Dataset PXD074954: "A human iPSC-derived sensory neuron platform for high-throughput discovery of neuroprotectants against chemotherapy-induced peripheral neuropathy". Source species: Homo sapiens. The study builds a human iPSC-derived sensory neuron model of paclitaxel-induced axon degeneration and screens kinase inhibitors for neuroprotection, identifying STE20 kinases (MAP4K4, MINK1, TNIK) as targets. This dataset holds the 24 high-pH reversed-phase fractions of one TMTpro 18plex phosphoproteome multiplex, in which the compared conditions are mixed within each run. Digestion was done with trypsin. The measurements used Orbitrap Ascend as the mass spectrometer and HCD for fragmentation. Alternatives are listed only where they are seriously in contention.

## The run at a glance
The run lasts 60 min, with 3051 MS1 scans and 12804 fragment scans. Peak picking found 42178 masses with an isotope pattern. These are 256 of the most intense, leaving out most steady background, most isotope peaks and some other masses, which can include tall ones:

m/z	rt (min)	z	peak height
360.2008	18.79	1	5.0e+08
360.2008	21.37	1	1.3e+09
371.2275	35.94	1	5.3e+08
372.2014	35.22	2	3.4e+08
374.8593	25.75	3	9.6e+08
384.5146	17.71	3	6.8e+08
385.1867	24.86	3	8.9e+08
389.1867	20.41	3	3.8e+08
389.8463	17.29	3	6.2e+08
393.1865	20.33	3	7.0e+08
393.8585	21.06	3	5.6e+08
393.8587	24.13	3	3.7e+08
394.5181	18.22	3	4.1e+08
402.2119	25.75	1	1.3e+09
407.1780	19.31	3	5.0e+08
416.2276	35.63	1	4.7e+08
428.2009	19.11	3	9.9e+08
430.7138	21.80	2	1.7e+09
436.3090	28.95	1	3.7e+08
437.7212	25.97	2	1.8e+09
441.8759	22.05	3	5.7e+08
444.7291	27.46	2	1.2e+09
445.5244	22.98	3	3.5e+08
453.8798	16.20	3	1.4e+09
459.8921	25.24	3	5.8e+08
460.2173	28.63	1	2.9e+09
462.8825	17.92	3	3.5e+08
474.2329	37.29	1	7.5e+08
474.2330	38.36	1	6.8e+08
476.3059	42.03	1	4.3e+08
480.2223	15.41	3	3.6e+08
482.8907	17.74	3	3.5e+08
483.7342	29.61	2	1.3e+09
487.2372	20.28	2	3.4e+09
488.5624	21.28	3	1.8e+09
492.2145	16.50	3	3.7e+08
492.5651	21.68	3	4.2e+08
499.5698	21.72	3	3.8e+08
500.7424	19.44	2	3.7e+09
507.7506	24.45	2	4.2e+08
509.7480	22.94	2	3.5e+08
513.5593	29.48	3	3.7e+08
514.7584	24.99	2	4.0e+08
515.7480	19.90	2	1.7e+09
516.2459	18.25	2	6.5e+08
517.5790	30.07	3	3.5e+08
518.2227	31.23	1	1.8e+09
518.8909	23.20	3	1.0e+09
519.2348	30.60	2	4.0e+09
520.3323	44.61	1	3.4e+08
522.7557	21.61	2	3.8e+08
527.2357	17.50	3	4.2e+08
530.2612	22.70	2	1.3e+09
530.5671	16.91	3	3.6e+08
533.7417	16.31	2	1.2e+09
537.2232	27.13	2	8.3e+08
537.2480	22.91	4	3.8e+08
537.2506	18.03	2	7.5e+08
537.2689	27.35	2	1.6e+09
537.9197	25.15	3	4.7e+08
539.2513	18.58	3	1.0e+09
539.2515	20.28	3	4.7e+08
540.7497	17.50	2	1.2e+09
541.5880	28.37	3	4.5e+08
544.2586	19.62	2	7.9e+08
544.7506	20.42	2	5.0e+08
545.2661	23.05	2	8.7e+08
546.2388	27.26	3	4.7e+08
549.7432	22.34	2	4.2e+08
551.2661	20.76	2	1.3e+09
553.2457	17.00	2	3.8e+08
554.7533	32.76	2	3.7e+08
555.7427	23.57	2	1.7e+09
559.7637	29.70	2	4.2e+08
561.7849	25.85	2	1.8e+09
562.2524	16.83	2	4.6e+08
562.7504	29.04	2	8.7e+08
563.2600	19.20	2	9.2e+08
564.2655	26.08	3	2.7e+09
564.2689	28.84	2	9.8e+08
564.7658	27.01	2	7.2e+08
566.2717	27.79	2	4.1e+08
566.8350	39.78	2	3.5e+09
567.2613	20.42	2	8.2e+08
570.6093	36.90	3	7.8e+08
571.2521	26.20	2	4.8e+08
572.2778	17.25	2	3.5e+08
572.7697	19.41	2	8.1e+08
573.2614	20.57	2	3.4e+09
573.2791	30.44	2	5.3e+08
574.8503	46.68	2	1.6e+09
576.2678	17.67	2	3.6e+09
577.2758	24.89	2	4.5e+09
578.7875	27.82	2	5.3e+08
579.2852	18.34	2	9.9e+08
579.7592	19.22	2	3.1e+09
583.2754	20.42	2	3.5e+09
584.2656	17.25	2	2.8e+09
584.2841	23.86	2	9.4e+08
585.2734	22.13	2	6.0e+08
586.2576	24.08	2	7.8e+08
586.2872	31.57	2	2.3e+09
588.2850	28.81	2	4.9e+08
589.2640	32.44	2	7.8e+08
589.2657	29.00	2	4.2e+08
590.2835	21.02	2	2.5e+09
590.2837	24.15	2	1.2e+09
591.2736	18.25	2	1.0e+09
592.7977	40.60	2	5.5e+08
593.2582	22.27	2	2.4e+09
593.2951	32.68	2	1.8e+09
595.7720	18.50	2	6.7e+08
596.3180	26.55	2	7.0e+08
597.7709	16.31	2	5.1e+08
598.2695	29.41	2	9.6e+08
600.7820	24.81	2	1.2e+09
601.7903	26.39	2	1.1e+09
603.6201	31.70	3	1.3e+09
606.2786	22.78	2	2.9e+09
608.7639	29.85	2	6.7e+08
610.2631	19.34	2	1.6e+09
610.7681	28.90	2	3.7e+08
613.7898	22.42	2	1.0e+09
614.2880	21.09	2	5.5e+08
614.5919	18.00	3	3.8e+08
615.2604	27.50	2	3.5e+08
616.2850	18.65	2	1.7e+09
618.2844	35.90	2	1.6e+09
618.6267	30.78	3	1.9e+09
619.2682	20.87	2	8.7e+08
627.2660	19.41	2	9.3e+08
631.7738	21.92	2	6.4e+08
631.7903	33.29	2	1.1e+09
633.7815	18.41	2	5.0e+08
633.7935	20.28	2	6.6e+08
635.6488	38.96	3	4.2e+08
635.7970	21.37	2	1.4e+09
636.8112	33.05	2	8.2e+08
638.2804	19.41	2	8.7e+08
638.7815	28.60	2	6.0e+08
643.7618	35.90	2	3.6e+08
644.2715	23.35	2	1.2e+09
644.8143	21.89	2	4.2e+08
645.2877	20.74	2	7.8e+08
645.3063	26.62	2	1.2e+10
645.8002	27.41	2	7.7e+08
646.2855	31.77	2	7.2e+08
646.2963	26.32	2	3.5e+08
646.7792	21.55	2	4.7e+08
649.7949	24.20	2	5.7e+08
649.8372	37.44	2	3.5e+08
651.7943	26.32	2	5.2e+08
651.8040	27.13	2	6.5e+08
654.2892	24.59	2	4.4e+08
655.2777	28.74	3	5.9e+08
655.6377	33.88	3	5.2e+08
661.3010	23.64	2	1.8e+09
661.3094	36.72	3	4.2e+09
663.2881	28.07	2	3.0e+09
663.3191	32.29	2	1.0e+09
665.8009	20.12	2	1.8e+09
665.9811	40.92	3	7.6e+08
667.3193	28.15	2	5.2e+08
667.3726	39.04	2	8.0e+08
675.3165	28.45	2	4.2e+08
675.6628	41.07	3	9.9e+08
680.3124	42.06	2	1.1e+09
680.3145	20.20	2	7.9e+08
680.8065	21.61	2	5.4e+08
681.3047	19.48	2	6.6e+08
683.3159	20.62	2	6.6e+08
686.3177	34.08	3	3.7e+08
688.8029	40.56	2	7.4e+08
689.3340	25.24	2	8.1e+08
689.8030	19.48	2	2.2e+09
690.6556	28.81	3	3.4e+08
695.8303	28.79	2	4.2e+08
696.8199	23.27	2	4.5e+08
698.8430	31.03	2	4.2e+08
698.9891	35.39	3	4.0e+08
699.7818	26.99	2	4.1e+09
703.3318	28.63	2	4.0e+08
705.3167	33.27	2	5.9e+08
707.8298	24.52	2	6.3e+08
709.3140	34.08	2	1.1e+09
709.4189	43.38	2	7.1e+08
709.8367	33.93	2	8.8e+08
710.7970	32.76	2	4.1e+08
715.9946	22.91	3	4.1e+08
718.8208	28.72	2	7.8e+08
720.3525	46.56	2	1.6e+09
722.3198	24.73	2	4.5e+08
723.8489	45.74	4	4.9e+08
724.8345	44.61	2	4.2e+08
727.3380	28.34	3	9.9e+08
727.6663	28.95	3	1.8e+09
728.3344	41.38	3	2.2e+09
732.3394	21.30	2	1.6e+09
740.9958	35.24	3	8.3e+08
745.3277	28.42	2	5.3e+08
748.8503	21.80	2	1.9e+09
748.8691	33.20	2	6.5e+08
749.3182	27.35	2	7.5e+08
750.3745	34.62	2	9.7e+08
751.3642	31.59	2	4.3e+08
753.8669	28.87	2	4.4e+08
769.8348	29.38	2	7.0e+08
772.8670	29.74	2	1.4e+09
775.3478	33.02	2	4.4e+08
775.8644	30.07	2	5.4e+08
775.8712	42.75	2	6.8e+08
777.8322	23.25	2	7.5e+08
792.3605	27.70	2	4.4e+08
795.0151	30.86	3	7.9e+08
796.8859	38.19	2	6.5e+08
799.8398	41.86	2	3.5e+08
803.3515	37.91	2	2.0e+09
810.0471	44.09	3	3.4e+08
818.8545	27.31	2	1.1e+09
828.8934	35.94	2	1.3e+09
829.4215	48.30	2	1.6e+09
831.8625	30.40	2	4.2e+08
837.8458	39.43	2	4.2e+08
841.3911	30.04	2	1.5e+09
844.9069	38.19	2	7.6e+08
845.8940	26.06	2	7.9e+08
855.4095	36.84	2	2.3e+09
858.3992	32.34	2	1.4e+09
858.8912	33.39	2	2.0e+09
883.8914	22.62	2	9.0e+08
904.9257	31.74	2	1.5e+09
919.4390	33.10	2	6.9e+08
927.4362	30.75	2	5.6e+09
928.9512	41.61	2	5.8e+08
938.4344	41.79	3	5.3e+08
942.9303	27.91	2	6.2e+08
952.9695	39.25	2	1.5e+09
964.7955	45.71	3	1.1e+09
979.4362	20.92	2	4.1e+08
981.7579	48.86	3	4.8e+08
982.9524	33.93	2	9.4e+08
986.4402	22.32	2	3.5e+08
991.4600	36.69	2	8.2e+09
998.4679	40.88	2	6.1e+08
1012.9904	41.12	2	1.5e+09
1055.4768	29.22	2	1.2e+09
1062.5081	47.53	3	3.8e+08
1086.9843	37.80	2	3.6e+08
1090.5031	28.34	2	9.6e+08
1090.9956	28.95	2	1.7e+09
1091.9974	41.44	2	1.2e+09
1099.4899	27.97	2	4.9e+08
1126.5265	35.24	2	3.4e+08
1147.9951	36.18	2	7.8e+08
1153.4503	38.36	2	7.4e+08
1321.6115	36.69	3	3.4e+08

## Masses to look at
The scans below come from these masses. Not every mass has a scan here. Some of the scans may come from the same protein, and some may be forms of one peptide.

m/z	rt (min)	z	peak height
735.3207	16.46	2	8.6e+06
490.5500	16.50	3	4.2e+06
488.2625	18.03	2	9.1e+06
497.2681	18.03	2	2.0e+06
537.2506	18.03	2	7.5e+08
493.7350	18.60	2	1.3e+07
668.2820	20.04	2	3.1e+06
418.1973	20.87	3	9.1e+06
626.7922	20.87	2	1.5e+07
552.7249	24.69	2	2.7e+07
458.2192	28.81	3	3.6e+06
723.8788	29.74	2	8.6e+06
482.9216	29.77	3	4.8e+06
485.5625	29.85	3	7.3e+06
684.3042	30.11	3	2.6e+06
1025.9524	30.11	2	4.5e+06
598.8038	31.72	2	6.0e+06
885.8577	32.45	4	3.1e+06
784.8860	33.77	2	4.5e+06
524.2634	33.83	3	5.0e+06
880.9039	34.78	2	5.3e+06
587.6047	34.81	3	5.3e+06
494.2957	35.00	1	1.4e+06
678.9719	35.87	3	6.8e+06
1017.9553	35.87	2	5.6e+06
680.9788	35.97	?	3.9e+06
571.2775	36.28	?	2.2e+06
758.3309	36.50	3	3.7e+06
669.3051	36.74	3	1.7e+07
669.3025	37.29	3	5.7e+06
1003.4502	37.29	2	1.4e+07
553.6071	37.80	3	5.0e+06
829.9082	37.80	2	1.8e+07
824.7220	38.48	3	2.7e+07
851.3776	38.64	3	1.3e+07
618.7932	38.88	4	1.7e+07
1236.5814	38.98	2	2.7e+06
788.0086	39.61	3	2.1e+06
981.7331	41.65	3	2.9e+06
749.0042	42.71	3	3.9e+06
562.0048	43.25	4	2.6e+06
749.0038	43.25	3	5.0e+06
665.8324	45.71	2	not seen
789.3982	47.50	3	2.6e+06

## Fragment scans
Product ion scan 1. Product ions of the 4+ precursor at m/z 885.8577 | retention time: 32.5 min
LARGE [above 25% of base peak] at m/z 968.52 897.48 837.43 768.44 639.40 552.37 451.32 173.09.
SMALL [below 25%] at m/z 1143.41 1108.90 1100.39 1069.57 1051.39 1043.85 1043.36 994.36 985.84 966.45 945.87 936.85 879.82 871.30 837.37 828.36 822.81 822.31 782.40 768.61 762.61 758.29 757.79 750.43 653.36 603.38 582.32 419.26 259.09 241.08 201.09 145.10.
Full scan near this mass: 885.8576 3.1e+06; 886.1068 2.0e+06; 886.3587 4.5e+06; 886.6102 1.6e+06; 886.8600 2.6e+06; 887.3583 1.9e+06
Putative IDs: {"[TMTpro]-NYAES[Phospho]DHS[Phospho]EDEDNDNNSATAEESTK[TMTpro]": "high"}
Peak assignments: y3 (639.40); y1 (451.32); y2 (552.37); y4 (768.44); y5 (897.48); internal AT (173.09); y6 (968.52); y7 (1069.57); b3 (653.36); b10-H3PO4++ isotope (758.29); b2 (582.32); b14-H3PO4++ (994.36); internal AE (201.09); b11-H3PO4++ isotope (822.81); b1 (419.26); b12-H3PO4++ (879.82); b10-H3PO4++ (757.79); b4 (782.40); internal AT-CO (145.10); b6-H3PO4 (966.45); b11-H3PO4++ (822.31); b15-H3PO4++ (1051.39); y4-H2O (750.43); b13-H3PO4++ (936.85); b13++ (985.84); internal EE (259.09); b11++ (871.30); internal EE-H2O (241.08)

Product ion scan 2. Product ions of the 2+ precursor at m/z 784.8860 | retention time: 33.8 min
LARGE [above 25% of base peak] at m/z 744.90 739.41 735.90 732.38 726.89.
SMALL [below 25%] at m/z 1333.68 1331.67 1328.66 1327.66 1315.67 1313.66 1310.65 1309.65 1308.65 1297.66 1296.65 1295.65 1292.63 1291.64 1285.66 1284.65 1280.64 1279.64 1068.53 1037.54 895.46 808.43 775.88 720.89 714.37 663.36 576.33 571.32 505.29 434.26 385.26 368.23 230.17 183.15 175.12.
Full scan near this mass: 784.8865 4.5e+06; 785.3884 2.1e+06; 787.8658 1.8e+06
Putative IDs: {"[TMTpro]-EAASS[Phospho]PAGEPLR": "high"}
Peak assignments: precursor-H3PO4++ (735.90); y7 (739.41); b5-H3PO4 (732.38); y3 (385.26); y3-NH3 (368.23); y1 (175.12); b1 (434.26); b3 (576.33); b2 (505.29); y11-H3PO4 (1037.54); y5 (571.32); precursor-H2O++ (775.88); y9-H3PO4 (895.46); y8-H3PO4 (808.43); b4 (663.36)

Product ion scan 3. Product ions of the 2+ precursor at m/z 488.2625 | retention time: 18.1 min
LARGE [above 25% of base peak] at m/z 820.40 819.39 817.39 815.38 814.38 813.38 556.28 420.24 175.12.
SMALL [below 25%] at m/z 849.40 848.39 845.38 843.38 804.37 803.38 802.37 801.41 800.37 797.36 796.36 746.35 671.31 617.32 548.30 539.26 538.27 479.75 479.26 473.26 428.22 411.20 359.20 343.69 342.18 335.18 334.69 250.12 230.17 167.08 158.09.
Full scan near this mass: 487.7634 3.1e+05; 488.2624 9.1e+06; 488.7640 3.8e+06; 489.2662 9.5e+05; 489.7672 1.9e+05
Putative IDs: {"[TMTpro]-DGAS[Dehydrated]PSR": "fairly high"}
Peak assignments: y6 (556.28); b1 (420.24); y1 (175.12); y6-NH3 (539.26); precursor-H2O++ (479.26); y6-H2O (538.27); y3 (359.20); y1-NH3 (158.09); b3 (548.30); b4 (617.32); precursor-NH3++ (479.75); y4-NH3 (411.20); y3-NH3 (342.18); y4 (428.22); internal S[Dehydrated]P (167.08)

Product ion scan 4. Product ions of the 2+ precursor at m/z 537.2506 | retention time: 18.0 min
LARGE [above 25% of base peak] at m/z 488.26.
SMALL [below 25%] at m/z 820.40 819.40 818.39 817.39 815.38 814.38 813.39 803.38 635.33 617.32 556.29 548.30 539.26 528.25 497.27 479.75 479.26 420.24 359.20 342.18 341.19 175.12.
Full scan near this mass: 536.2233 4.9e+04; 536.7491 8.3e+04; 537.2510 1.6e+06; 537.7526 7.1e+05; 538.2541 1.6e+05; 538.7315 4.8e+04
Compared with scan 3, this peptide measures about 97.98 Da heavier. The peaks in common include scan 3's b1, b3, y1 and y3.
Putative IDs: {"[TMTpro]-DGAS[Phospho]PSR": "high"}
Peak assignments: precursor-H3PO4++ (488.26); y3 (359.20); b4-H3PO4 (617.32); y6-H3PO4 (556.29); b1 (420.24); y1 (175.12); precursor-H2O++ (528.25); b3 (548.30); y3-H2O (341.19); y3-NH3 (342.18)

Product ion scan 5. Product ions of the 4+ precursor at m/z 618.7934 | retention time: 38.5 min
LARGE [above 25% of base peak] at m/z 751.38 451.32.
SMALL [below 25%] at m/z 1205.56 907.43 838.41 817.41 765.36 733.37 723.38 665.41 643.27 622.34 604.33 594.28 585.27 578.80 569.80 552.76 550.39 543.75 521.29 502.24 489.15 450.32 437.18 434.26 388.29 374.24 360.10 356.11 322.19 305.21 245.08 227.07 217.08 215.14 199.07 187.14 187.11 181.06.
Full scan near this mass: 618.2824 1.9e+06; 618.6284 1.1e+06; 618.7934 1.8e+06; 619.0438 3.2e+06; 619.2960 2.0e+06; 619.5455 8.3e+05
Putative IDs: {"[TMTpro]-ESTESS[Phospho]NTTIEDEDVK[TMTpro]": "low", "[TMTpro]-ESTESSNTT[Phospho]IEDEDVK[TMTpro]": "very low", "[TMTpro]-ESTESSNT[Phospho]TIEDEDVK[TMTpro]": "very low"}
Peak assignments (first sequence): y1 (451.32); b4 (751.38); y2 (550.39); internal ED (245.08); y3 (665.41); internal ED-H2O (227.07); b3 (622.34); b1 (434.26); b3-H2O (604.33); internal DED (360.10); b2 (521.29); internal TI-CO (187.14); b6-H3PO4 (907.43); intact tag (305.21); internal ES (217.08); internal ES-H2O (199.07); internal EDED (489.15); b5 (838.41); internal TI (215.14); b4-H2O (733.37); a4 (723.38)

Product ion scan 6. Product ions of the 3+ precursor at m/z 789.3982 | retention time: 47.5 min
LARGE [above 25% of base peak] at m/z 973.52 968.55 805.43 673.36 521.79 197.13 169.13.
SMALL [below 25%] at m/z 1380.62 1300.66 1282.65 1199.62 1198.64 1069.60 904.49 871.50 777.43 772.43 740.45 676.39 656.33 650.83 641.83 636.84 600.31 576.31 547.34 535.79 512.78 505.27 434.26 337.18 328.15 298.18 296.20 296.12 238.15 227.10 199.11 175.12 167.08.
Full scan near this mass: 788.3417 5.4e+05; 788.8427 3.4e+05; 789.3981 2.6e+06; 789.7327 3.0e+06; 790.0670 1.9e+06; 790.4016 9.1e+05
Putative IDs: {"[TMTpro]-ELEEVS[Phospho]PETPVVPATTQR": "high"}
Peak assignments: y6 (673.36); y9 (968.55); b4 (805.43); b6-H3PO4 (973.52); internal PV-CO (169.13); internal PV (197.13); y7 (772.43); b3 (676.39); y10 (1069.60); b5 (904.49); y8 (871.50); internal PVV (296.20); b1 (434.26); b2 (547.34); b8-H3PO4 (1199.62); y6++ (337.18); b9-H3PO4 (1300.66); internal PE (227.10); b9-H2O (1380.62); internal PET (328.15); y4 (505.27); y1 (175.12); a4 (777.43); y6-NH3 (656.33); y11 (1198.64); y5 (576.31); internal TPV (298.18); internal TP (199.11)

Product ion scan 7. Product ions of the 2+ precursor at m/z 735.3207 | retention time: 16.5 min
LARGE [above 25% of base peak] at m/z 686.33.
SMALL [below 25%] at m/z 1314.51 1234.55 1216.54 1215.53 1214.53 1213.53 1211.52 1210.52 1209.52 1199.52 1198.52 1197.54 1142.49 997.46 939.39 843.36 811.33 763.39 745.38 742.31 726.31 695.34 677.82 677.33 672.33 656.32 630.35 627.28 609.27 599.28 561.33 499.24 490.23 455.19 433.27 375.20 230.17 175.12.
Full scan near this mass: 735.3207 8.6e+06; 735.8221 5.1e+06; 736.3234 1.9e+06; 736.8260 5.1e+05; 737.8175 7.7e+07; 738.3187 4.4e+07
Putative IDs: {"[TMTpro]-QQS[Phospho]DHDAER": "high"}
Peak assignments: precursor-H3PO4++ (686.33); y5 (627.28); y3 (375.20); b4-H3PO4 (745.38); y1 (175.12); b6-H3PO4 (997.46); b1 (433.27); b8-H3PO4 (1197.54); y6 (742.31); b4 (843.36); precursor-H2O++ (726.31); b6-H3PO4++ (499.24); b2 (561.33); y4 (490.23); y8-H3PO4 (939.39); b8-H3PO4++ (599.28); b3-H3PO4 (630.35); y5-H2O (609.27); y7-H3PO4 (811.33)

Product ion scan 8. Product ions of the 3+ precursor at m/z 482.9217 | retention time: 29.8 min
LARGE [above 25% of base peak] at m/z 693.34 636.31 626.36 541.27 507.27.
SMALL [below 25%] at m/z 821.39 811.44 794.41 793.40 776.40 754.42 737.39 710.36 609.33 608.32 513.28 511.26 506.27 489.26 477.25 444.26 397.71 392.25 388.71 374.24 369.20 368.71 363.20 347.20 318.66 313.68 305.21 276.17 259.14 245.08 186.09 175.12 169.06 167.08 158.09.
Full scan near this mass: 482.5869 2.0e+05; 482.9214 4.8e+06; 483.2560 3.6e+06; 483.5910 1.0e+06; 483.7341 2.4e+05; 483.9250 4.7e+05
Putative IDs: {"[TMTpro]-SDEGQLS[Dehydrated]PATR": "fairly high"}
Peak assignments: y6 (626.36); b2 (507.27); b3 (636.31); b4 (693.34); y7-NH3 (737.39); y3 (347.20); y8-NH3 (794.41); b1 (392.25); y1 (175.12); y7-NH3++ (369.20); y8 (811.44); internal S[Dehydrated]P (167.08); b5 (821.39); a3 (608.32); y7 (754.42); y7-H2O++ (368.71); y8-NH3++ (397.71); y2 (276.17); y6++ (313.68); y4 (444.26); y2-NH3 (259.14); y5 (513.28); intact tag (305.21); internal DE (245.08); a5 (793.40); internal GQ (186.09); y1-NH3 (158.09); b2-H2O (489.26); y6-NH3 (609.33); precursor-NH3+++ (477.25)

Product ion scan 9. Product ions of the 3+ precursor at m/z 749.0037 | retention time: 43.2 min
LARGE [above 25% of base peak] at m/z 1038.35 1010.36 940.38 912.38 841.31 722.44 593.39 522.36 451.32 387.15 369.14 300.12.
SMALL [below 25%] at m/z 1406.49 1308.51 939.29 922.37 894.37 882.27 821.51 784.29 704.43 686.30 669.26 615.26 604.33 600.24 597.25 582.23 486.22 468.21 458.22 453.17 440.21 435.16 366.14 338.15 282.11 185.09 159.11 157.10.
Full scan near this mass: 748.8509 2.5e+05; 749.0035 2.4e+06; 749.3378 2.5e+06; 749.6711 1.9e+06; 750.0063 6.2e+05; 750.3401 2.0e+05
Putative IDs: {"[Acetyl]-ADHSFS[Phospho]DGVPSDSVEAAK[TMTpro]": "high"}
Peak assignments: b9 (1038.35); y2 (522.36); y1 (451.32); b9-H3PO4 (940.38); y4 (722.44); y3 (593.39); internal PSD (300.12); a9 (1010.36); internal PSDS (387.15); b8-H3PO4 (841.31); internal PSDSVE (615.26); b4 (453.17); b8 (939.29); b3 (366.14); internal PSD-H2O (282.11); b7-H3PO4 (784.29); y4-H2O (704.43); internal PS (185.09); b7 (882.27); y9++ (604.33); b6-H3PO4 (669.26); internal GV (157.10); b13-H2O (1406.49); b5-H2O (582.23); b4-H2O (435.16); y5 (821.51); a3 (338.15); internal PSDSV (486.22); b5 (600.24)

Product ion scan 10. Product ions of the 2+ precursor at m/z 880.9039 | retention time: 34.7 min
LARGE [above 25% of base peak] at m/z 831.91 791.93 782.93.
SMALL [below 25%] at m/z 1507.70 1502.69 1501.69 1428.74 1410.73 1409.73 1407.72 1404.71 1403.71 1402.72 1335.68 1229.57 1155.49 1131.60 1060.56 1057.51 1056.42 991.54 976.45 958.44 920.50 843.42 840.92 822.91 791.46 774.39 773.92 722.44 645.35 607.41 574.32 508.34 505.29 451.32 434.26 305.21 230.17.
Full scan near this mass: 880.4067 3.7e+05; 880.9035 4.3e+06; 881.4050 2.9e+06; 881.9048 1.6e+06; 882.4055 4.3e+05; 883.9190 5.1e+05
Putative IDs: {"[TMTpro]-EAS[Phospho]AES[Phospho]DVGK[TMTpro]": "high"}
Peak assignments: precursor-H3PO4++ (831.91); y3 (607.41); b1 (434.26); y2 (508.34); b3-H3PO4 (574.32); b2 (505.29); y5-H3PO4 (791.46); y4 (722.44); y7-H3PO4 (991.54); y1 (451.32); b4-H3PO4 (645.35); intact tag (305.21); b5-H3PO4 (774.39); b7-H3PO4 (1056.42); y6-H3PO4 (920.50); b8-H3PO4 (1155.49); y9-H3PO4 (1229.57)

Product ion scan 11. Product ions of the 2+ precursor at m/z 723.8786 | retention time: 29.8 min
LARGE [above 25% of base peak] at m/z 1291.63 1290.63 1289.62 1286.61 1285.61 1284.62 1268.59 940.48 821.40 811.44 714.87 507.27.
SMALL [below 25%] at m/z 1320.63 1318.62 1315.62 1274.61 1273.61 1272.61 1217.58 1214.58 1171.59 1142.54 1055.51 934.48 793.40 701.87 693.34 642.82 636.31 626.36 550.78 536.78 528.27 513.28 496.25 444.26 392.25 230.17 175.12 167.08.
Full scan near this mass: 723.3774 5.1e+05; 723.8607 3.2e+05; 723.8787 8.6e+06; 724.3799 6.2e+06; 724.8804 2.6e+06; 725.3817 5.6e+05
Same neutral mass as scan 8, in a different charge state and at about the same time. The peaks in common include that scan's b3, b4, b5, y1, y4, y5, y6 and y8.
Putative IDs: {"[TMTpro]-SDEGQLS[Dehydrated]PATR": "fairly high"}
Peak assignments: y9 (940.48); y8 (811.44); b2 (507.27); b5 (821.40); precursor-H2O++ (714.87); y1 (175.12); y10 (1055.51); b3 (636.31); y4 (444.26); y5 (513.28); b4 (693.34); y5-NH3 (496.25); b6 (934.48); y6 (626.36); b1 (392.25); a5 (793.40); b9 (1171.59)

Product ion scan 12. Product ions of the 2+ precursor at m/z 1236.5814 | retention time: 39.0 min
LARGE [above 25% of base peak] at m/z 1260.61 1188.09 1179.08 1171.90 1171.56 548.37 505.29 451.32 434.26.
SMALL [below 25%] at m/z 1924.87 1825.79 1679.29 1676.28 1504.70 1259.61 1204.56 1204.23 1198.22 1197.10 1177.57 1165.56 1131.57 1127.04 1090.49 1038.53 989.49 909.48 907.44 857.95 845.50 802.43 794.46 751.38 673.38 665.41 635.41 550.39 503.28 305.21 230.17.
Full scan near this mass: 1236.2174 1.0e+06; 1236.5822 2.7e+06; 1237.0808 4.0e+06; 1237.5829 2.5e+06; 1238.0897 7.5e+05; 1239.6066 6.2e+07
Putative IDs: {"[TMTpro]-ESTES[Phospho]SNTTIEDEDVK[TMTpro]": "low", "[TMTpro]-ESTESS[Phospho]NTTIEDEDVK[TMTpro]": "very low", "[TMTpro]-ESTESSNT[Phospho]TIEDEDVK[TMTpro]": "very low", "[TMTpro]-ESTESSNTT[Phospho]IEDEDVK[TMTpro]": "very low"}
Peak assignments (first sequence): b1 (434.26); y1 (451.32); y2 (550.39); intact tag (305.21); y4 (794.46); y3 (665.41); y6 (1038.53); y5 (909.48); b2-H2O (503.28); b4 (751.38)

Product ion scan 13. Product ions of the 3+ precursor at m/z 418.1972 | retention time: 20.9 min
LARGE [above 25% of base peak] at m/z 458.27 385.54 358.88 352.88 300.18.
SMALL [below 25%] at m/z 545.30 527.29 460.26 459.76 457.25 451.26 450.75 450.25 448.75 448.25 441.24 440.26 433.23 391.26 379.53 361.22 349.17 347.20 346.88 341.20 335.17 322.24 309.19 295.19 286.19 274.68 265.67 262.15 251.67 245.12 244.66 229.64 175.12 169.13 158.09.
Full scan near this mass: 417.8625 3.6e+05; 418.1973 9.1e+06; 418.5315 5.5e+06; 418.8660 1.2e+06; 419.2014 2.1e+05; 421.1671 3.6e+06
Putative IDs: {"[TMTpro]-S[Phospho]RS[Phospho]PVSR": "high"}
Peak assignments: y4 (458.27); precursor-H3PO4+++ (385.54); b3-H3PO4++ (349.17); y1 (175.12); b2-H3PO4++ (265.67); y2 (262.15); y5-H3PO4 (527.29); y1-NH3 (158.09); y2-NH3 (245.12); y3 (361.22); y4-H2O (440.26); y4-NH3 (441.24); y4++ (229.64)

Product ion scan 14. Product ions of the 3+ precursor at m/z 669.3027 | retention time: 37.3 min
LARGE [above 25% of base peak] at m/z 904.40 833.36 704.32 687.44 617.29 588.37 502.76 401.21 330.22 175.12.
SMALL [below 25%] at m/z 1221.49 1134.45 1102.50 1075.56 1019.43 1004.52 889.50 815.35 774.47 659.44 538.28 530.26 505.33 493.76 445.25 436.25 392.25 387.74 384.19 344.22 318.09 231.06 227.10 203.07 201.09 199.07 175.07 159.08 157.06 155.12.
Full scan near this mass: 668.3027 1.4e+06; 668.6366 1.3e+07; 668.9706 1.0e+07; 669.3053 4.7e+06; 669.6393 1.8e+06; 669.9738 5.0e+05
Putative IDs: {"[TMTpro]-SLT[Phospho]VSDDAESSEPER": "high"}
Peak assignments: y6 (704.32); y3 (401.21); b3-H3PO4 (588.37); y7 (833.36); b4-H3PO4 (687.44); y5 (617.29); y1 (175.12); y8 (904.40); internal SDD (318.09); b2 (505.33); y9 (1019.43); b1 (392.25); y3-NH3 (384.19); b7-H3PO4 (1004.52); y4 (530.26); y10 (1134.45); y7-H2O (815.35); y11 (1221.49); internal SD (203.07); b6-H3PO4 (889.50); b5-H3PO4 (774.47); internal AE (201.09); internal EP (227.10); internal SS-H2O (157.06); internal DD (231.06); b8-H3PO4 (1075.56); b7 (1102.50); internal SS (175.07)

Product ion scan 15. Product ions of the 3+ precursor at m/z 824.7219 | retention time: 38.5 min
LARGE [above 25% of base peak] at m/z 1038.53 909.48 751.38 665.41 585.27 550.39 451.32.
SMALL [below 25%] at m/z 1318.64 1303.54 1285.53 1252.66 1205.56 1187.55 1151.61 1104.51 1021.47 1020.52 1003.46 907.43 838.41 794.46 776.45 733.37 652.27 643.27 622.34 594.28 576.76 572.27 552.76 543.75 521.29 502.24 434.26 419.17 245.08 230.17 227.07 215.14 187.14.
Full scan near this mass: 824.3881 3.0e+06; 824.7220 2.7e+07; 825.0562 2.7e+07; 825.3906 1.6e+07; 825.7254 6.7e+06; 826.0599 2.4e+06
Putative IDs: {"[TMTpro]-ESTESS[Phospho]NTTIEDEDVK[TMTpro]": "fairly high"}
Peak assignments: y1 (451.32); b4 (751.38); y6 (1038.53); y2 (550.39); y5 (909.48); y3 (665.41); y4 (794.46); y6-H2O (1020.52); y7 (1151.61); b3 (622.34); b6-H3PO4 (907.43); b1 (434.26); internal TI-CO (187.14); b5 (838.41); b7-H3PO4 (1021.47); internal ED (245.08); b2 (521.29); y4-H2O (776.45); internal TI (215.14); internal ED-H2O (227.07); b9-H2O (1303.54); b4-H2O (733.37); y8 (1252.66)

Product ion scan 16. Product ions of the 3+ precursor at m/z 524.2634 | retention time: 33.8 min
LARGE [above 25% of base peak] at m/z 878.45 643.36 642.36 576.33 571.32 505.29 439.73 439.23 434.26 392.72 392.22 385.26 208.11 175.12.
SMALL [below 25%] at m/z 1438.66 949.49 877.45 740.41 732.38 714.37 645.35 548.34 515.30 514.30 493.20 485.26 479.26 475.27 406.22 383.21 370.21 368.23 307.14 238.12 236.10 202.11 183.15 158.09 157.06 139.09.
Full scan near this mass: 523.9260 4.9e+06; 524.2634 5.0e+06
Putative IDs: {"[TMTpro]-EAASS[Phospho]PAGEPLR picked at isotope +2": "medium", "[TMTpro]-EAAS[Phospho]SPAGEPLR picked at isotope +2": "very low"}
Peak assignments (first sequence): b2 (505.29); b3 (576.33); y5 (571.32); y6 isotope (643.36); y6 (642.36); y3 (385.26); y1 (175.12); b1 (434.26); b5-H3PO4 (732.38); y7++ (370.21); y1-NH3 (158.09); a3 (548.34); y4 isotope (515.30); y4 (514.30); y3-NH3 (368.23); b4-H2O (645.35)

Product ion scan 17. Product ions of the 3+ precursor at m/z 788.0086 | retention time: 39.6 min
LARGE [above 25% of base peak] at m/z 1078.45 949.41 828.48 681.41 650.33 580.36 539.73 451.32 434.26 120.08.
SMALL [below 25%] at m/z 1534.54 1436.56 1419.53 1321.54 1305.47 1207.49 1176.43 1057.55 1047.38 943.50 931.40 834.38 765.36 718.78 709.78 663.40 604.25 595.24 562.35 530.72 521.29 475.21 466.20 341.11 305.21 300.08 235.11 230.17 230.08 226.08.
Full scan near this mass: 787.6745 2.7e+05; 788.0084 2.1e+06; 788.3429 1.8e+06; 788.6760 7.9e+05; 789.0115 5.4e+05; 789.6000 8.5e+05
Putative IDs: {"[TMTpro]-ESEDS[Phospho]DEENDFTEK[TMTpro]": "high"}
Peak assignments: y3 (681.41); y1 (451.32); y2 (580.36); b6-H3PO4 (949.41); b3 (650.33); imm. F (120.08); b7-H3PO4 (1078.45); b1 (434.26); y4 (828.48); b8-H3PO4 (1207.49); b7 (1176.43); b4 (765.36); b2 (521.29); b10-H3PO4 (1436.56); y5 (943.50); y2-H2O (562.35); b6 (1047.38); b8 (1305.47); internal ND (230.08); b10 (1534.54); b5-H3PO4 (834.38); intact tag (305.21); y6 (1057.55); b9-H3PO4 (1321.54); y3-H2O (663.40)

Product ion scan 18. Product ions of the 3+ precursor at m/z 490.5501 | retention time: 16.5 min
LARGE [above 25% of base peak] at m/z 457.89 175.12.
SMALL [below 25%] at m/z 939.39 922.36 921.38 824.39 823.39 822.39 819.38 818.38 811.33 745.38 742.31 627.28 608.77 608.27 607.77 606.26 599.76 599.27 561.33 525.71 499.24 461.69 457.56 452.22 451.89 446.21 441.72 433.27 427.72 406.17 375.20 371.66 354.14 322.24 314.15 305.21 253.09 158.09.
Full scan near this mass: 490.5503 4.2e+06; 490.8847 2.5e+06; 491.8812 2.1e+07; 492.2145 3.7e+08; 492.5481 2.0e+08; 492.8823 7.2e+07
Same neutral mass as scan 7, in a different charge state and at about the same time. Shared peaks include that scan's b1, b2, y1, y3, y5 and y6.
Putative IDs: {"[TMTpro]-QQS[Phospho]DHDAER": "high"}
Peak assignments: precursor-H3PO4+++ (457.89); y1 (175.12); y3 (375.20); y5 (627.28); b1 (433.27); y5++ (314.15); b4-H3PO4 (745.38); y8-H3PO4 (939.39); b6-H3PO4++ (499.24); y7-H3PO4 (811.33); b5-H3PO4++ (441.72); intact tag (305.21); y6++ (371.66); y1-NH3 (158.09); b8-H3PO4++ (599.27); y7-H3PO4++ (406.17); y6 (742.31); b2 (561.33); internal DH (253.09)

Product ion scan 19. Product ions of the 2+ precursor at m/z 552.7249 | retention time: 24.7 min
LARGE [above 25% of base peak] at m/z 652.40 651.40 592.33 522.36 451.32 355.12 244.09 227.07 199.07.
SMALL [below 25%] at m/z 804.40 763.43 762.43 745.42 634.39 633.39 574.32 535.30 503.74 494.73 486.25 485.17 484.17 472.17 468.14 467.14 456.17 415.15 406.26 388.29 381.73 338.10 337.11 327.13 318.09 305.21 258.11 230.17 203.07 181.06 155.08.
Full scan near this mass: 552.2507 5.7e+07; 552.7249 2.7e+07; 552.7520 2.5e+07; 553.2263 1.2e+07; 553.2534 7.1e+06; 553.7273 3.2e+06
Putative IDs: {"[TMTpro]-TEGPDS[Phospho]D": "high"}
Peak assignments: b3 (592.33); b2 (535.30); y4-H3PO4 (415.15); y2-H3PO4 (203.07); precursor-H3PO4++ (503.74); y3-H3PO4 (318.09); b3-H2O (574.32); y5-H3PO4 (472.17); b1 (406.26); intact tag (305.21); b5 (804.40)

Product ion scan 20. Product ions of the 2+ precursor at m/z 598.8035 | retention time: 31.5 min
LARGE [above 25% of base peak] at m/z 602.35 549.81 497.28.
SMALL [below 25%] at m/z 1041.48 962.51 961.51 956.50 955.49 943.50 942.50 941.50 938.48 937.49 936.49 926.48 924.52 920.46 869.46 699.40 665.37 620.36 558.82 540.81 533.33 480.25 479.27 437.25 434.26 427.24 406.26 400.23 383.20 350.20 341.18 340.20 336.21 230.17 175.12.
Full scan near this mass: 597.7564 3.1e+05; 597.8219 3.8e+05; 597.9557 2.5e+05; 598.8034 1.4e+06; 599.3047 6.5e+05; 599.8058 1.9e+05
Putative IDs: {"[TMTpro]-EVS[Phospho]PPGAR": "high"}
Peak assignments: precursor-H3PO4++ (549.81); y5 (497.28); b3-H3PO4 (602.35); y1 (175.12); b1 (434.26); y7-H3PO4 (665.37); y5-NH3 (480.25); b7-H3PO4 (924.52); b2 (533.33); y4 (400.23); y4-NH3 (383.20); a1 (406.26); b4-H3PO4 (699.40)

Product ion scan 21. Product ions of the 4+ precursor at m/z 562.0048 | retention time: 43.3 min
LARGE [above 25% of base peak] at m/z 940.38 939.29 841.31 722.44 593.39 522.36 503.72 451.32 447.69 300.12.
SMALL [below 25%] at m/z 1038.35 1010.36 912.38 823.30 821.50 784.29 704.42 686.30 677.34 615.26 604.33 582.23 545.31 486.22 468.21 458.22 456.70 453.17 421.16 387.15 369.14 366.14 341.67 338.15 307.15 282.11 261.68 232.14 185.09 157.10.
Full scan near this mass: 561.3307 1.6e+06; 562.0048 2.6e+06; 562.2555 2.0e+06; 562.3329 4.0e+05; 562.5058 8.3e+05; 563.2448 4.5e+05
The same neutral mass as scan 9, in a different charge state and at about the same time. The peaks in common include scan 9's b8, b9, y1, y2, y3, y4, y5 and y9++.
Putative IDs: {"[Acetyl]-ADHSFS[Phospho]DGVPSDSVEAAK[TMTpro]": "fairly high", "[Acetyl]-ADHS[Phospho]FSDGVPSDSVEAAK[TMTpro]": "very low"}
Peak assignments (first sequence): y1 (451.32); y2 (522.36); b8-H3PO4 (841.31); y3 (593.39); b8 (939.29); y4 (722.44); b9-H3PO4 (940.38); internal PSD (300.12); internal PSDS (387.15); y9++ (604.33); b9 (1038.35); internal PSDSVE (615.26); b7-H3PO4 (784.29); b4 (453.17); b3 (366.14); internal PSD-H2O (282.11); a9 (1010.36); y2++ (261.68); b8-H3PO4++ (421.16); internal PS (185.09); internal PSDSV (486.22); internal GV (157.10); b5-H2O (582.23); a3 (338.15); y5 (821.50); y4-H2O (704.42)

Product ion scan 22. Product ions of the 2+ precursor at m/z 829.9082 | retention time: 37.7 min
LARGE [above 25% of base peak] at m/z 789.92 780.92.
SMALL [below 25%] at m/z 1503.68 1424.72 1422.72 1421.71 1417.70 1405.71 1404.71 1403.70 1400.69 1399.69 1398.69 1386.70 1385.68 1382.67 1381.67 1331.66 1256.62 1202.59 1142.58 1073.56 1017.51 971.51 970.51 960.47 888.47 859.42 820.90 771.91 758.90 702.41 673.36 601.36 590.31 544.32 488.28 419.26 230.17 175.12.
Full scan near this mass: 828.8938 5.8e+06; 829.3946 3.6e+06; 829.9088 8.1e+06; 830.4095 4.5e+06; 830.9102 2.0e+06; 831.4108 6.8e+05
Putative IDs: {"[TMTpro]-NS[Phospho]LTGEEGQLAR": "high"}
Peak assignments: precursor-H3PO4++ (780.92); y5 (544.32); y1 (175.12); y10 (1073.56); b2-H3PO4 (488.28); precursor-H2O++ (820.90); y8 (859.42); y9 (960.47); y6 (673.36); y11-H3PO4 (1142.58); b1 (419.26); b3-H3PO4 (601.36); b6-H3PO4 (888.47); b7-H3PO4 (1017.51); b4-H3PO4 (702.41); b9-H3PO4 (1202.59)

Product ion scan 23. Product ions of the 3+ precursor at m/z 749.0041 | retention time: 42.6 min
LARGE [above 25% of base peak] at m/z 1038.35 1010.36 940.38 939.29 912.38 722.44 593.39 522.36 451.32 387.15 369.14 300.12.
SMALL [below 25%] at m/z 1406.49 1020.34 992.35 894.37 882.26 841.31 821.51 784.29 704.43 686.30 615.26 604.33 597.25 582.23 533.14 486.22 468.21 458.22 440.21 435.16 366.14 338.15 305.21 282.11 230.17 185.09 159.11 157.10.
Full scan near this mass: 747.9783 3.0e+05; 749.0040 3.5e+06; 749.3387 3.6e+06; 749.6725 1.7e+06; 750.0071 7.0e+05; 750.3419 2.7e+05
The same neutral mass as scan 21, at another charge. A modification may sit on another residue here, which would move the fragments between the two sites. Recurring here: scan 21's b8, b9, y1, y2, y3, y4, y5 and y9++.
Putative IDs: {"[Acetyl]-ADHS[Phospho]FSDGVPSDSVEAAK[TMTpro]": "high"}
Peak assignments: b9 (1038.35); y2 (522.36); y1 (451.32); y4 (722.44); y3 (593.39); a9 (1010.36); internal PSD (300.12); b8 (939.29); b9-H3PO4 (940.38); internal PSDS (387.15); b5-H3PO4 (582.23); b8-H3PO4 (841.31); b7 (882.26); internal PSD-H2O (282.11); internal PSDSVE (615.26); b4-H3PO4 (435.16); b3 (366.14); internal PS (185.09); y4-H2O (704.43); b9-H2O (1020.34); internal GV (157.10); b4 (533.14); y9++ (604.33); b7-H3PO4 (784.29); b13-H2O (1406.49); internal PSDSV (486.22); y5 (821.51); intact tag (305.21); a3 (338.15)

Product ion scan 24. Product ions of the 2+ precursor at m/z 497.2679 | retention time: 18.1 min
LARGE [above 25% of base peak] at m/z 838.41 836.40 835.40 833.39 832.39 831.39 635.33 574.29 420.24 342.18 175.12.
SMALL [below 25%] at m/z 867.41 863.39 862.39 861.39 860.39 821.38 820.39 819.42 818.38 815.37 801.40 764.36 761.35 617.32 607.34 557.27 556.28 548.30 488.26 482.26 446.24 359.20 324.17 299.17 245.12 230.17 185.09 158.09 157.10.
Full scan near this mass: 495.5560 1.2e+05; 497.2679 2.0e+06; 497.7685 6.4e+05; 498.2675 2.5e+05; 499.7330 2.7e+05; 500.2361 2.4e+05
Against scan 3, the neutral mass is about 18.01 Da heavier. Recurring here: scan 3's b1, b3, y1 and y3. Shifted by that mass: that scan's b4 to 635.33, y4 to 446.24, y6 to 574.29.
Putative IDs: {"[TMTpro]-DGASPSR": "fairly high"}
Peak assignments: y6 (574.29); b1 (420.24); b4 (635.33); y1 (175.12); y3-NH3 (342.18); precursor-H2O++ (488.26); y6-H2O (556.28); b3 (548.30); y3 (359.20); b6 (819.42); y6-NH3 (557.27); y1-NH3 (158.09); a4 (607.34); b4-H2O (617.32); y4 (446.24); internal SP (185.09); internal SP-CO (157.10); y2-NH3 (245.12); b6-H2O (801.40)

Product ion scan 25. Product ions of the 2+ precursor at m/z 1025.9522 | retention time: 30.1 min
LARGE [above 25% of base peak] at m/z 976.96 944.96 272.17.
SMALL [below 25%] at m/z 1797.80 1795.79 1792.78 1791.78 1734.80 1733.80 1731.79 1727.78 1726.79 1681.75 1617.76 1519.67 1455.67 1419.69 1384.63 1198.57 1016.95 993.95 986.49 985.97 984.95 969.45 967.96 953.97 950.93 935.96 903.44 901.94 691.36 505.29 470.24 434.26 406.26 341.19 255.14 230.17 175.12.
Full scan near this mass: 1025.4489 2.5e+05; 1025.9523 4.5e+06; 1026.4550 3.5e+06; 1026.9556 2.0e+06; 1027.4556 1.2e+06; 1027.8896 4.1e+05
Putative IDs: {"[TMTpro]-EAGEM[Oxidation]ESSTLQES[Phospho]PR": "fairly high"}
Peak assignments: precursor-H3PO4++ (976.96); y2 (272.17); precursor-CH4SO++ (993.95); b1 (434.26); b13-H3PO4 (1681.75); y1 (175.12); b4 (691.36); b2 (505.29); y9-H3PO4 (986.49); y3-H3PO4 (341.19); b11-CH4SO (1419.69); precursor-H2O++ (1016.95); y4-H3PO4 (470.24); y14-H3PO4 (1519.67); y2-NH3 (255.14); b6-CH4SO (903.44); a1 (406.26)

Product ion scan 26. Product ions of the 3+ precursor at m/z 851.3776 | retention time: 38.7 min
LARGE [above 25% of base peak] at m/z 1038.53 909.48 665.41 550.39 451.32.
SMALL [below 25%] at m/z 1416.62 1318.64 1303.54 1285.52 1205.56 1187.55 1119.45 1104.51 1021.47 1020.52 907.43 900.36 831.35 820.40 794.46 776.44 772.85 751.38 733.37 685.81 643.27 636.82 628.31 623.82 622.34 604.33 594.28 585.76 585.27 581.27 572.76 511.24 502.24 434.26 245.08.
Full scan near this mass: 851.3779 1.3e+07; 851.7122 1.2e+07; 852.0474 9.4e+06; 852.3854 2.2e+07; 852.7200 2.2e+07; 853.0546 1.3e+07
Putative IDs: {"[TMTpro]-ESTES[Phospho]SNTT[Phospho]IEDEDVK[TMTpro]": "very low", "[TMTpro]-ESTES[Phospho]SNT[Phospho]TIEDEDVK[TMTpro]": "very low", "[TMTpro]-ESTESS[Phospho]NTT[Phospho]IEDEDVK[TMTpro]": "very low", "[TMTpro]-ESTESS[Phospho]NT[Phospho]TIEDEDVK[TMTpro]": "very low"}
Peak assignments (first sequence): y1 (451.32); y6 (1038.53); y5 (909.48); y2 (550.39); y3 (665.41); y4 (794.46); b7-H3PO4 (1021.47); y6-H2O (1020.52); b5-H3PO4 (820.40); b6-H3PO4 (907.43); b3 (622.34); b1 (434.26); b7 (1119.45); b4 (751.38); b4-H2O (733.37); b9-H3PO4 (1303.54); internal ED (245.08); b5-H2O (900.36); b10-H3PO4 (1416.62); b3-H2O (604.33); y4-H2O (776.44)

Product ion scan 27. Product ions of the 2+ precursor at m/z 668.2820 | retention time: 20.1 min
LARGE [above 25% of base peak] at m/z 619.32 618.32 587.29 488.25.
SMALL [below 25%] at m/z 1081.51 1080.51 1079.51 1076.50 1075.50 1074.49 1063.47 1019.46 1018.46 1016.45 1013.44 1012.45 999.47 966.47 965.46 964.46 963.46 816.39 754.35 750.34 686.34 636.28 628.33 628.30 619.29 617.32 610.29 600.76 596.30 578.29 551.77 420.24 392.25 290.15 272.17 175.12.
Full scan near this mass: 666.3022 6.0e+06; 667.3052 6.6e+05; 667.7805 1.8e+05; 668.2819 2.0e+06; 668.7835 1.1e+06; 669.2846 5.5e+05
Putative IDs: {"[TMTpro]-DM[Oxidation]NS[Phospho]PTDR": "high"}
Peak assignments: y4 (488.25); y1 (175.12); precursor-CH4SO++ (636.28); precursor-H3PO4++ (619.29); b4-H3PO4 (750.34); b1 (420.24); a1 (392.25); b3-CH4SO (617.32); y2 (290.15); b7-H3PO4 (1063.47)

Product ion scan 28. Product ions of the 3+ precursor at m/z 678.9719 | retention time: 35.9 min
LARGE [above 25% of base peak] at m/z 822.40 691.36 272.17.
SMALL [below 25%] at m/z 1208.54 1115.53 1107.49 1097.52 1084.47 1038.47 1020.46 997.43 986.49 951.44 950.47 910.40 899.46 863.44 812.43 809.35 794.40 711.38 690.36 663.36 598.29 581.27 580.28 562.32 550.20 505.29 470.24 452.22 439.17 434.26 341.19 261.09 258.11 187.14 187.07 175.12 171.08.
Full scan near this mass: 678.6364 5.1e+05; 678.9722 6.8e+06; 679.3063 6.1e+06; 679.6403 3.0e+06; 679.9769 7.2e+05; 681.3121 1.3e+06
Relative to scan 25, the neutral mass is about 16.00 Da lighter. The peaks in common include scan 25's b1, b2, b4, y1 and y2.
Putative IDs: {"[TMTpro]-EAGEMESSTLQES[Phospho]PR": "high"}
Peak assignments: b4 (691.36); b5 (822.40); y2 (272.17); y9-H3PO4 (986.49); b6 (951.44); y6-H3PO4 (711.38); b3 (562.32); y7-H3PO4 (812.43); y8-H3PO4 (899.46); y4-H3PO4 (470.24); internal EM (261.09); y5-H3PO4 (598.29); a4 (663.36); b1 (434.26); y6 (809.35); b2 (505.29); y9 (1084.47); b7 (1038.47); y1 (175.12); y3-H3PO4 (341.19); y10-H3PO4 (1115.53); b9-H2O (1208.54); y7 (910.40); y8 (997.43); y3 (439.17); a5 (794.40); internal QE (258.11); b8-H2O (1107.49); b7-H2O (1020.46); y4-H2O (550.20); internal GE (187.07)

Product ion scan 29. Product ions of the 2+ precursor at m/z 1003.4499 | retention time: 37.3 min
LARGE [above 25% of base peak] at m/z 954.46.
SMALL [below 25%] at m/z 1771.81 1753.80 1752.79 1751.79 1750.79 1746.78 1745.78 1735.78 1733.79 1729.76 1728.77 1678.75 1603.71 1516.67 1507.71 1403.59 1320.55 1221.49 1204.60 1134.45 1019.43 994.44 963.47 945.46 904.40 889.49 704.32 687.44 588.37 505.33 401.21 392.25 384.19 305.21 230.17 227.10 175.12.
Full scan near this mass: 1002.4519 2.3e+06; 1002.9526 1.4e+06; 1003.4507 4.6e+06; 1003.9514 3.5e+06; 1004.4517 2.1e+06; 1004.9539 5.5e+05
Same neutral mass as scan 14, in a different charge state and at about the same time. The peaks in common include scan 14's b2, y1, y3, y6, y8, y9, y10 and y11.
Putative IDs: {"[TMTpro]-SLT[Phospho]VSDDAESSEPER": "high"}
Peak assignments: precursor-H3PO4++ (954.46); y8 (904.40); y9 (1019.43); y12 (1320.55); y3 (401.21); b3-H3PO4 (588.37); y11 (1221.49); y6 (704.32); y13-H3PO4 (1403.59); y1 (175.12); b1 (392.25); y3-NH3 (384.19); b4-H3PO4 (687.44); b12-H3PO4 (1507.71); precursor-H2O++ (994.44); y14-H3PO4 (1516.67); b2 (505.33); b6-H3PO4 (889.49); b9-H3PO4 (1204.60); b14-H3PO4 (1733.79); y10 (1134.45); intact tag (305.21); internal EP (227.10)

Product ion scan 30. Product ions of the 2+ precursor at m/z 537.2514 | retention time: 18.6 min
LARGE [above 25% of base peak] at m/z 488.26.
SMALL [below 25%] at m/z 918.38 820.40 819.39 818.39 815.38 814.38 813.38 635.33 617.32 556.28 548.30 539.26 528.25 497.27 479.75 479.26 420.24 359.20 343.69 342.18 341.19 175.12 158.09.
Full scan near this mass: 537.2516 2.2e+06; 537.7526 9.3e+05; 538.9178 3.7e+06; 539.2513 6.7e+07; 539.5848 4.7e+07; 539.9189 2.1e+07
The same precursor as scan 4. Recurring here: scan 4's b1, b3, y1 and y3.
Putative IDs: {"[TMTpro]-DGAS[Phospho]PSR": "fairly high"}
Peak assignments: precursor-H3PO4++ (488.26); y3 (359.20); b4-H3PO4 (617.32); b1 (420.24); y6-H3PO4 (556.28); y1 (175.12); precursor-H2O++ (528.25); b3 (548.30); y3-H2O (341.19); y1-NH3 (158.09); y3-NH3 (342.18)

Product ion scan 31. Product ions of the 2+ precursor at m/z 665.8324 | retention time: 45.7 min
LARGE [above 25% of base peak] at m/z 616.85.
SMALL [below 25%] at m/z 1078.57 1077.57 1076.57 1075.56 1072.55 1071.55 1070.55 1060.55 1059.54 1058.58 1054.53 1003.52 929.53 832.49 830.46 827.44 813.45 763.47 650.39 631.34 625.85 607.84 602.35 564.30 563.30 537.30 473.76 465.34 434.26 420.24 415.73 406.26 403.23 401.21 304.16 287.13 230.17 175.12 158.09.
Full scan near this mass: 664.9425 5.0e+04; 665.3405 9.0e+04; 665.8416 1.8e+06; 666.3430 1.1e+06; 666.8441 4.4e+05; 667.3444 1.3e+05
Putative IDs: {"[TMTpro]-DIS[Phospho]IDVER": "high"}
Peak assignments: precursor-H3PO4++ (616.85); y1 (175.12); y3 (403.23); y7-H3PO4 (813.45); b5-H3PO4 (830.46); b1 (420.24); b7-H3PO4 (1058.58); b3-H3PO4 (602.35); y5 (631.34); y1-NH3 (158.09); b6-H3PO4 (929.53); y2 (304.16); y2-NH3 (287.13)

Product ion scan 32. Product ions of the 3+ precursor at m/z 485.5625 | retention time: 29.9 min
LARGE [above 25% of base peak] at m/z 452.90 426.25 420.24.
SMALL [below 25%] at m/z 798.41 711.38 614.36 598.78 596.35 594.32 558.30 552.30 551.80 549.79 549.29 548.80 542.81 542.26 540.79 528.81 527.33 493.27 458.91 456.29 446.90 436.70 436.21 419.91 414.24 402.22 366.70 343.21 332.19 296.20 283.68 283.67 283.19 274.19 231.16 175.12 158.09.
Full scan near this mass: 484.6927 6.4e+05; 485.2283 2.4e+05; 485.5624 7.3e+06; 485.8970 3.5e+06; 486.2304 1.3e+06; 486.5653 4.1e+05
Putative IDs: {"[TMTpro]-RSDS[Phospho]AIS[Phospho]VR": "medium", "[TMTpro]-RS[Phospho]DSAIS[Phospho]VR": "very low"}
Peak assignments (first sequence): precursor-H3PO4+++ (452.90); b3++ (332.19); b4-H3PO4++ (366.70); y1 (175.12); y2 (274.19); y5-H3PO4 (527.33); y4-H3PO4 (456.29); b5-H3PO4++ (402.22); y1-NH3 (158.09); b7-H3PO4++ (542.26); y3-H3PO4 (343.21); b1++ (231.16)

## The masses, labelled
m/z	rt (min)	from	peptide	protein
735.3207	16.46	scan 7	[TMTpro]-QQS[Phospho]DHDAER	PLEC
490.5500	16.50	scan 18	[TMTpro]-QQS[Phospho]DHDAER	PLEC
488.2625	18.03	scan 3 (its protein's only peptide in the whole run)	[TMTpro]-DGAS[Dehydrated]PSR	NID1 (rests on one peptide)
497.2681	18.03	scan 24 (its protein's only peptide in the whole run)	[TMTpro]-DGASPSR	NID1 (rests on one peptide)
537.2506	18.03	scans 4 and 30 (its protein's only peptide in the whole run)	[TMTpro]-DGAS[Phospho]PSR	NID1 (rests on one peptide)
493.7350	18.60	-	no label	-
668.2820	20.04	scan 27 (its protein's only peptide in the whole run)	[TMTpro]-DM[Oxidation]NS[Phospho]PTDR	SRGAP1 (rests on one peptide)
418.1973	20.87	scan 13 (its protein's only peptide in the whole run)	[TMTpro]-S[Phospho]RS[Phospho]PVSR	RBM20 (rests on one peptide)
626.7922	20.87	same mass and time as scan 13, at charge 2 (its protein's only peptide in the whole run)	[TMTpro]-S[Phospho]RS[Phospho]PVSR	RBM20 (rests on one peptide)
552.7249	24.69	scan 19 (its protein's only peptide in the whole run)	[TMTpro]-TEGPDS[Phospho]D	TP53 (rests on one peptide)
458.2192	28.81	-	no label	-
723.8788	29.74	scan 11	[TMTpro]-SDEGQLS[Dehydrated]PATR	PLEC
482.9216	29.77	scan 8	[TMTpro]-SDEGQLS[Dehydrated]PATR	PLEC
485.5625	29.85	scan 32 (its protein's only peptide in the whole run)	[TMTpro]-RSDS[Phospho]AIS[Phospho]VR (site uncertain)	TRAF7 (rests on one peptide)
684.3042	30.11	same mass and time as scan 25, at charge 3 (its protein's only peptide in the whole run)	[TMTpro]-EAGEM[Oxidation]ESSTLQES[Phospho]PR	ARHGAP31 (rests on one peptide)
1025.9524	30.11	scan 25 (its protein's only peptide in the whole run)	[TMTpro]-EAGEM[Oxidation]ESSTLQES[Phospho]PR	ARHGAP31 (rests on one peptide)
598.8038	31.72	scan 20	[TMTpro]-EVS[Phospho]PPGAR	BOD1L1
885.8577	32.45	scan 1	[TMTpro]-NYAES[Phospho]DHS[Phospho]EDEDNDNNSATAEESTK[TMTpro]	RERE
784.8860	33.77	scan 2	[TMTpro]-EAASS[Phospho]PAGEPLR	SIRT1
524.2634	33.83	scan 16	[TMTpro]-EAASS[Phospho]PAGEPLR picked at isotope +2 (site uncertain)	SIRT1
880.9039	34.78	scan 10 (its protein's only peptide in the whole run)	[TMTpro]-EAS[Phospho]AES[Phospho]DVGK[TMTpro]	ITPRID2 (rests on one peptide)
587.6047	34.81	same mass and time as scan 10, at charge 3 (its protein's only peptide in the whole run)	[TMTpro]-EAS[Phospho]AES[Phospho]DVGK[TMTpro]	ITPRID2 (rests on one peptide)
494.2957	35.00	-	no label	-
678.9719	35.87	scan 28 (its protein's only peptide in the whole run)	[TMTpro]-EAGEMESSTLQES[Phospho]PR	ARHGAP31 (rests on one peptide)
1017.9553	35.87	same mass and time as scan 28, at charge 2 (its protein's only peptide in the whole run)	[TMTpro]-EAGEMESSTLQES[Phospho]PR	ARHGAP31 (rests on one peptide)
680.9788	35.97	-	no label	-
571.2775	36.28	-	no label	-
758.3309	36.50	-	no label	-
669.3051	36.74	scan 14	[TMTpro]-SLT[Phospho]VSDDAESSEPER	BOD1L1
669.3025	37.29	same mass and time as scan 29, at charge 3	[TMTpro]-SLT[Phospho]VSDDAESSEPER	BOD1L1
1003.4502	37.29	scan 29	[TMTpro]-SLT[Phospho]VSDDAESSEPER	BOD1L1
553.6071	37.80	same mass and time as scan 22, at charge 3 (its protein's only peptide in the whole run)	[TMTpro]-NS[Phospho]LTGEEGQLAR	SGPP1 (rests on one peptide)
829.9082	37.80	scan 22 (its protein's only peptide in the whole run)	[TMTpro]-NS[Phospho]LTGEEGQLAR	SGPP1 (rests on one peptide)
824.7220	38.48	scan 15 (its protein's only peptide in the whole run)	[TMTpro]-ESTESS[Phospho]NTTIEDEDVK[TMTpro]	CAMK2D (rests on one peptide)
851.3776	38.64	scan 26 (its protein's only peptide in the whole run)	[TMTpro]-ESTES[Phospho]SNTT[Phospho]IEDEDVK[TMTpro] (only a guess)	CAMK2D, if the peptide is right (rests on one peptide)
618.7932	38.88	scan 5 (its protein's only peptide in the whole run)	[TMTpro]-ESTESS[Phospho]NTTIEDEDVK[TMTpro] (site uncertain)	CAMK2D (rests on one peptide)
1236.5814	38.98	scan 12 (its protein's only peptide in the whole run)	[TMTpro]-ESTES[Phospho]SNTTIEDEDVK[TMTpro] (site uncertain)	CAMK2D (rests on one peptide)
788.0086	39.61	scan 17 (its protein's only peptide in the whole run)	[TMTpro]-ESEDS[Phospho]DEENDFTEK[TMTpro]	WDR75 (rests on one peptide)
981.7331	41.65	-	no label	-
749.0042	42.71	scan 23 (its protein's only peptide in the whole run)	[Acetyl]-ADHS[Phospho]FSDGVPSDSVEAAK[TMTpro]	NAP1L4 (rests on one peptide)
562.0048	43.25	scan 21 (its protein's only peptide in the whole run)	[Acetyl]-ADHSFS[Phospho]DGVPSDSVEAAK[TMTpro] (site uncertain)	NAP1L4 (rests on one peptide)
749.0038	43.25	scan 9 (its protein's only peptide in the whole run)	[Acetyl]-ADHSFS[Phospho]DGVPSDSVEAAK[TMTpro]	NAP1L4 (rests on one peptide)
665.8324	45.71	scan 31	[TMTpro]-DIS[Phospho]IDVER	BOD1L1
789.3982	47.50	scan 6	[TMTpro]-ELEEVS[Phospho]PETPVVPATTQR	PLEC

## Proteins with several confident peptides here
- Scans 6, 7, 8, 11 and 18: 3 peptides of Plectin (PLEC, Q15149). These scans cover residues 144-161, 714-724 and 2576-2584 of its 4684 residues.
- Scans 14, 20, 29 and 31: 3 peptides of Biorientation of chromosomes in cell division protein 1-like 1 (BOD1L1, Q8NFC6). These scans cover residues 1468-1475, 2954-2968 and 3027-3034 of its 3051 residues.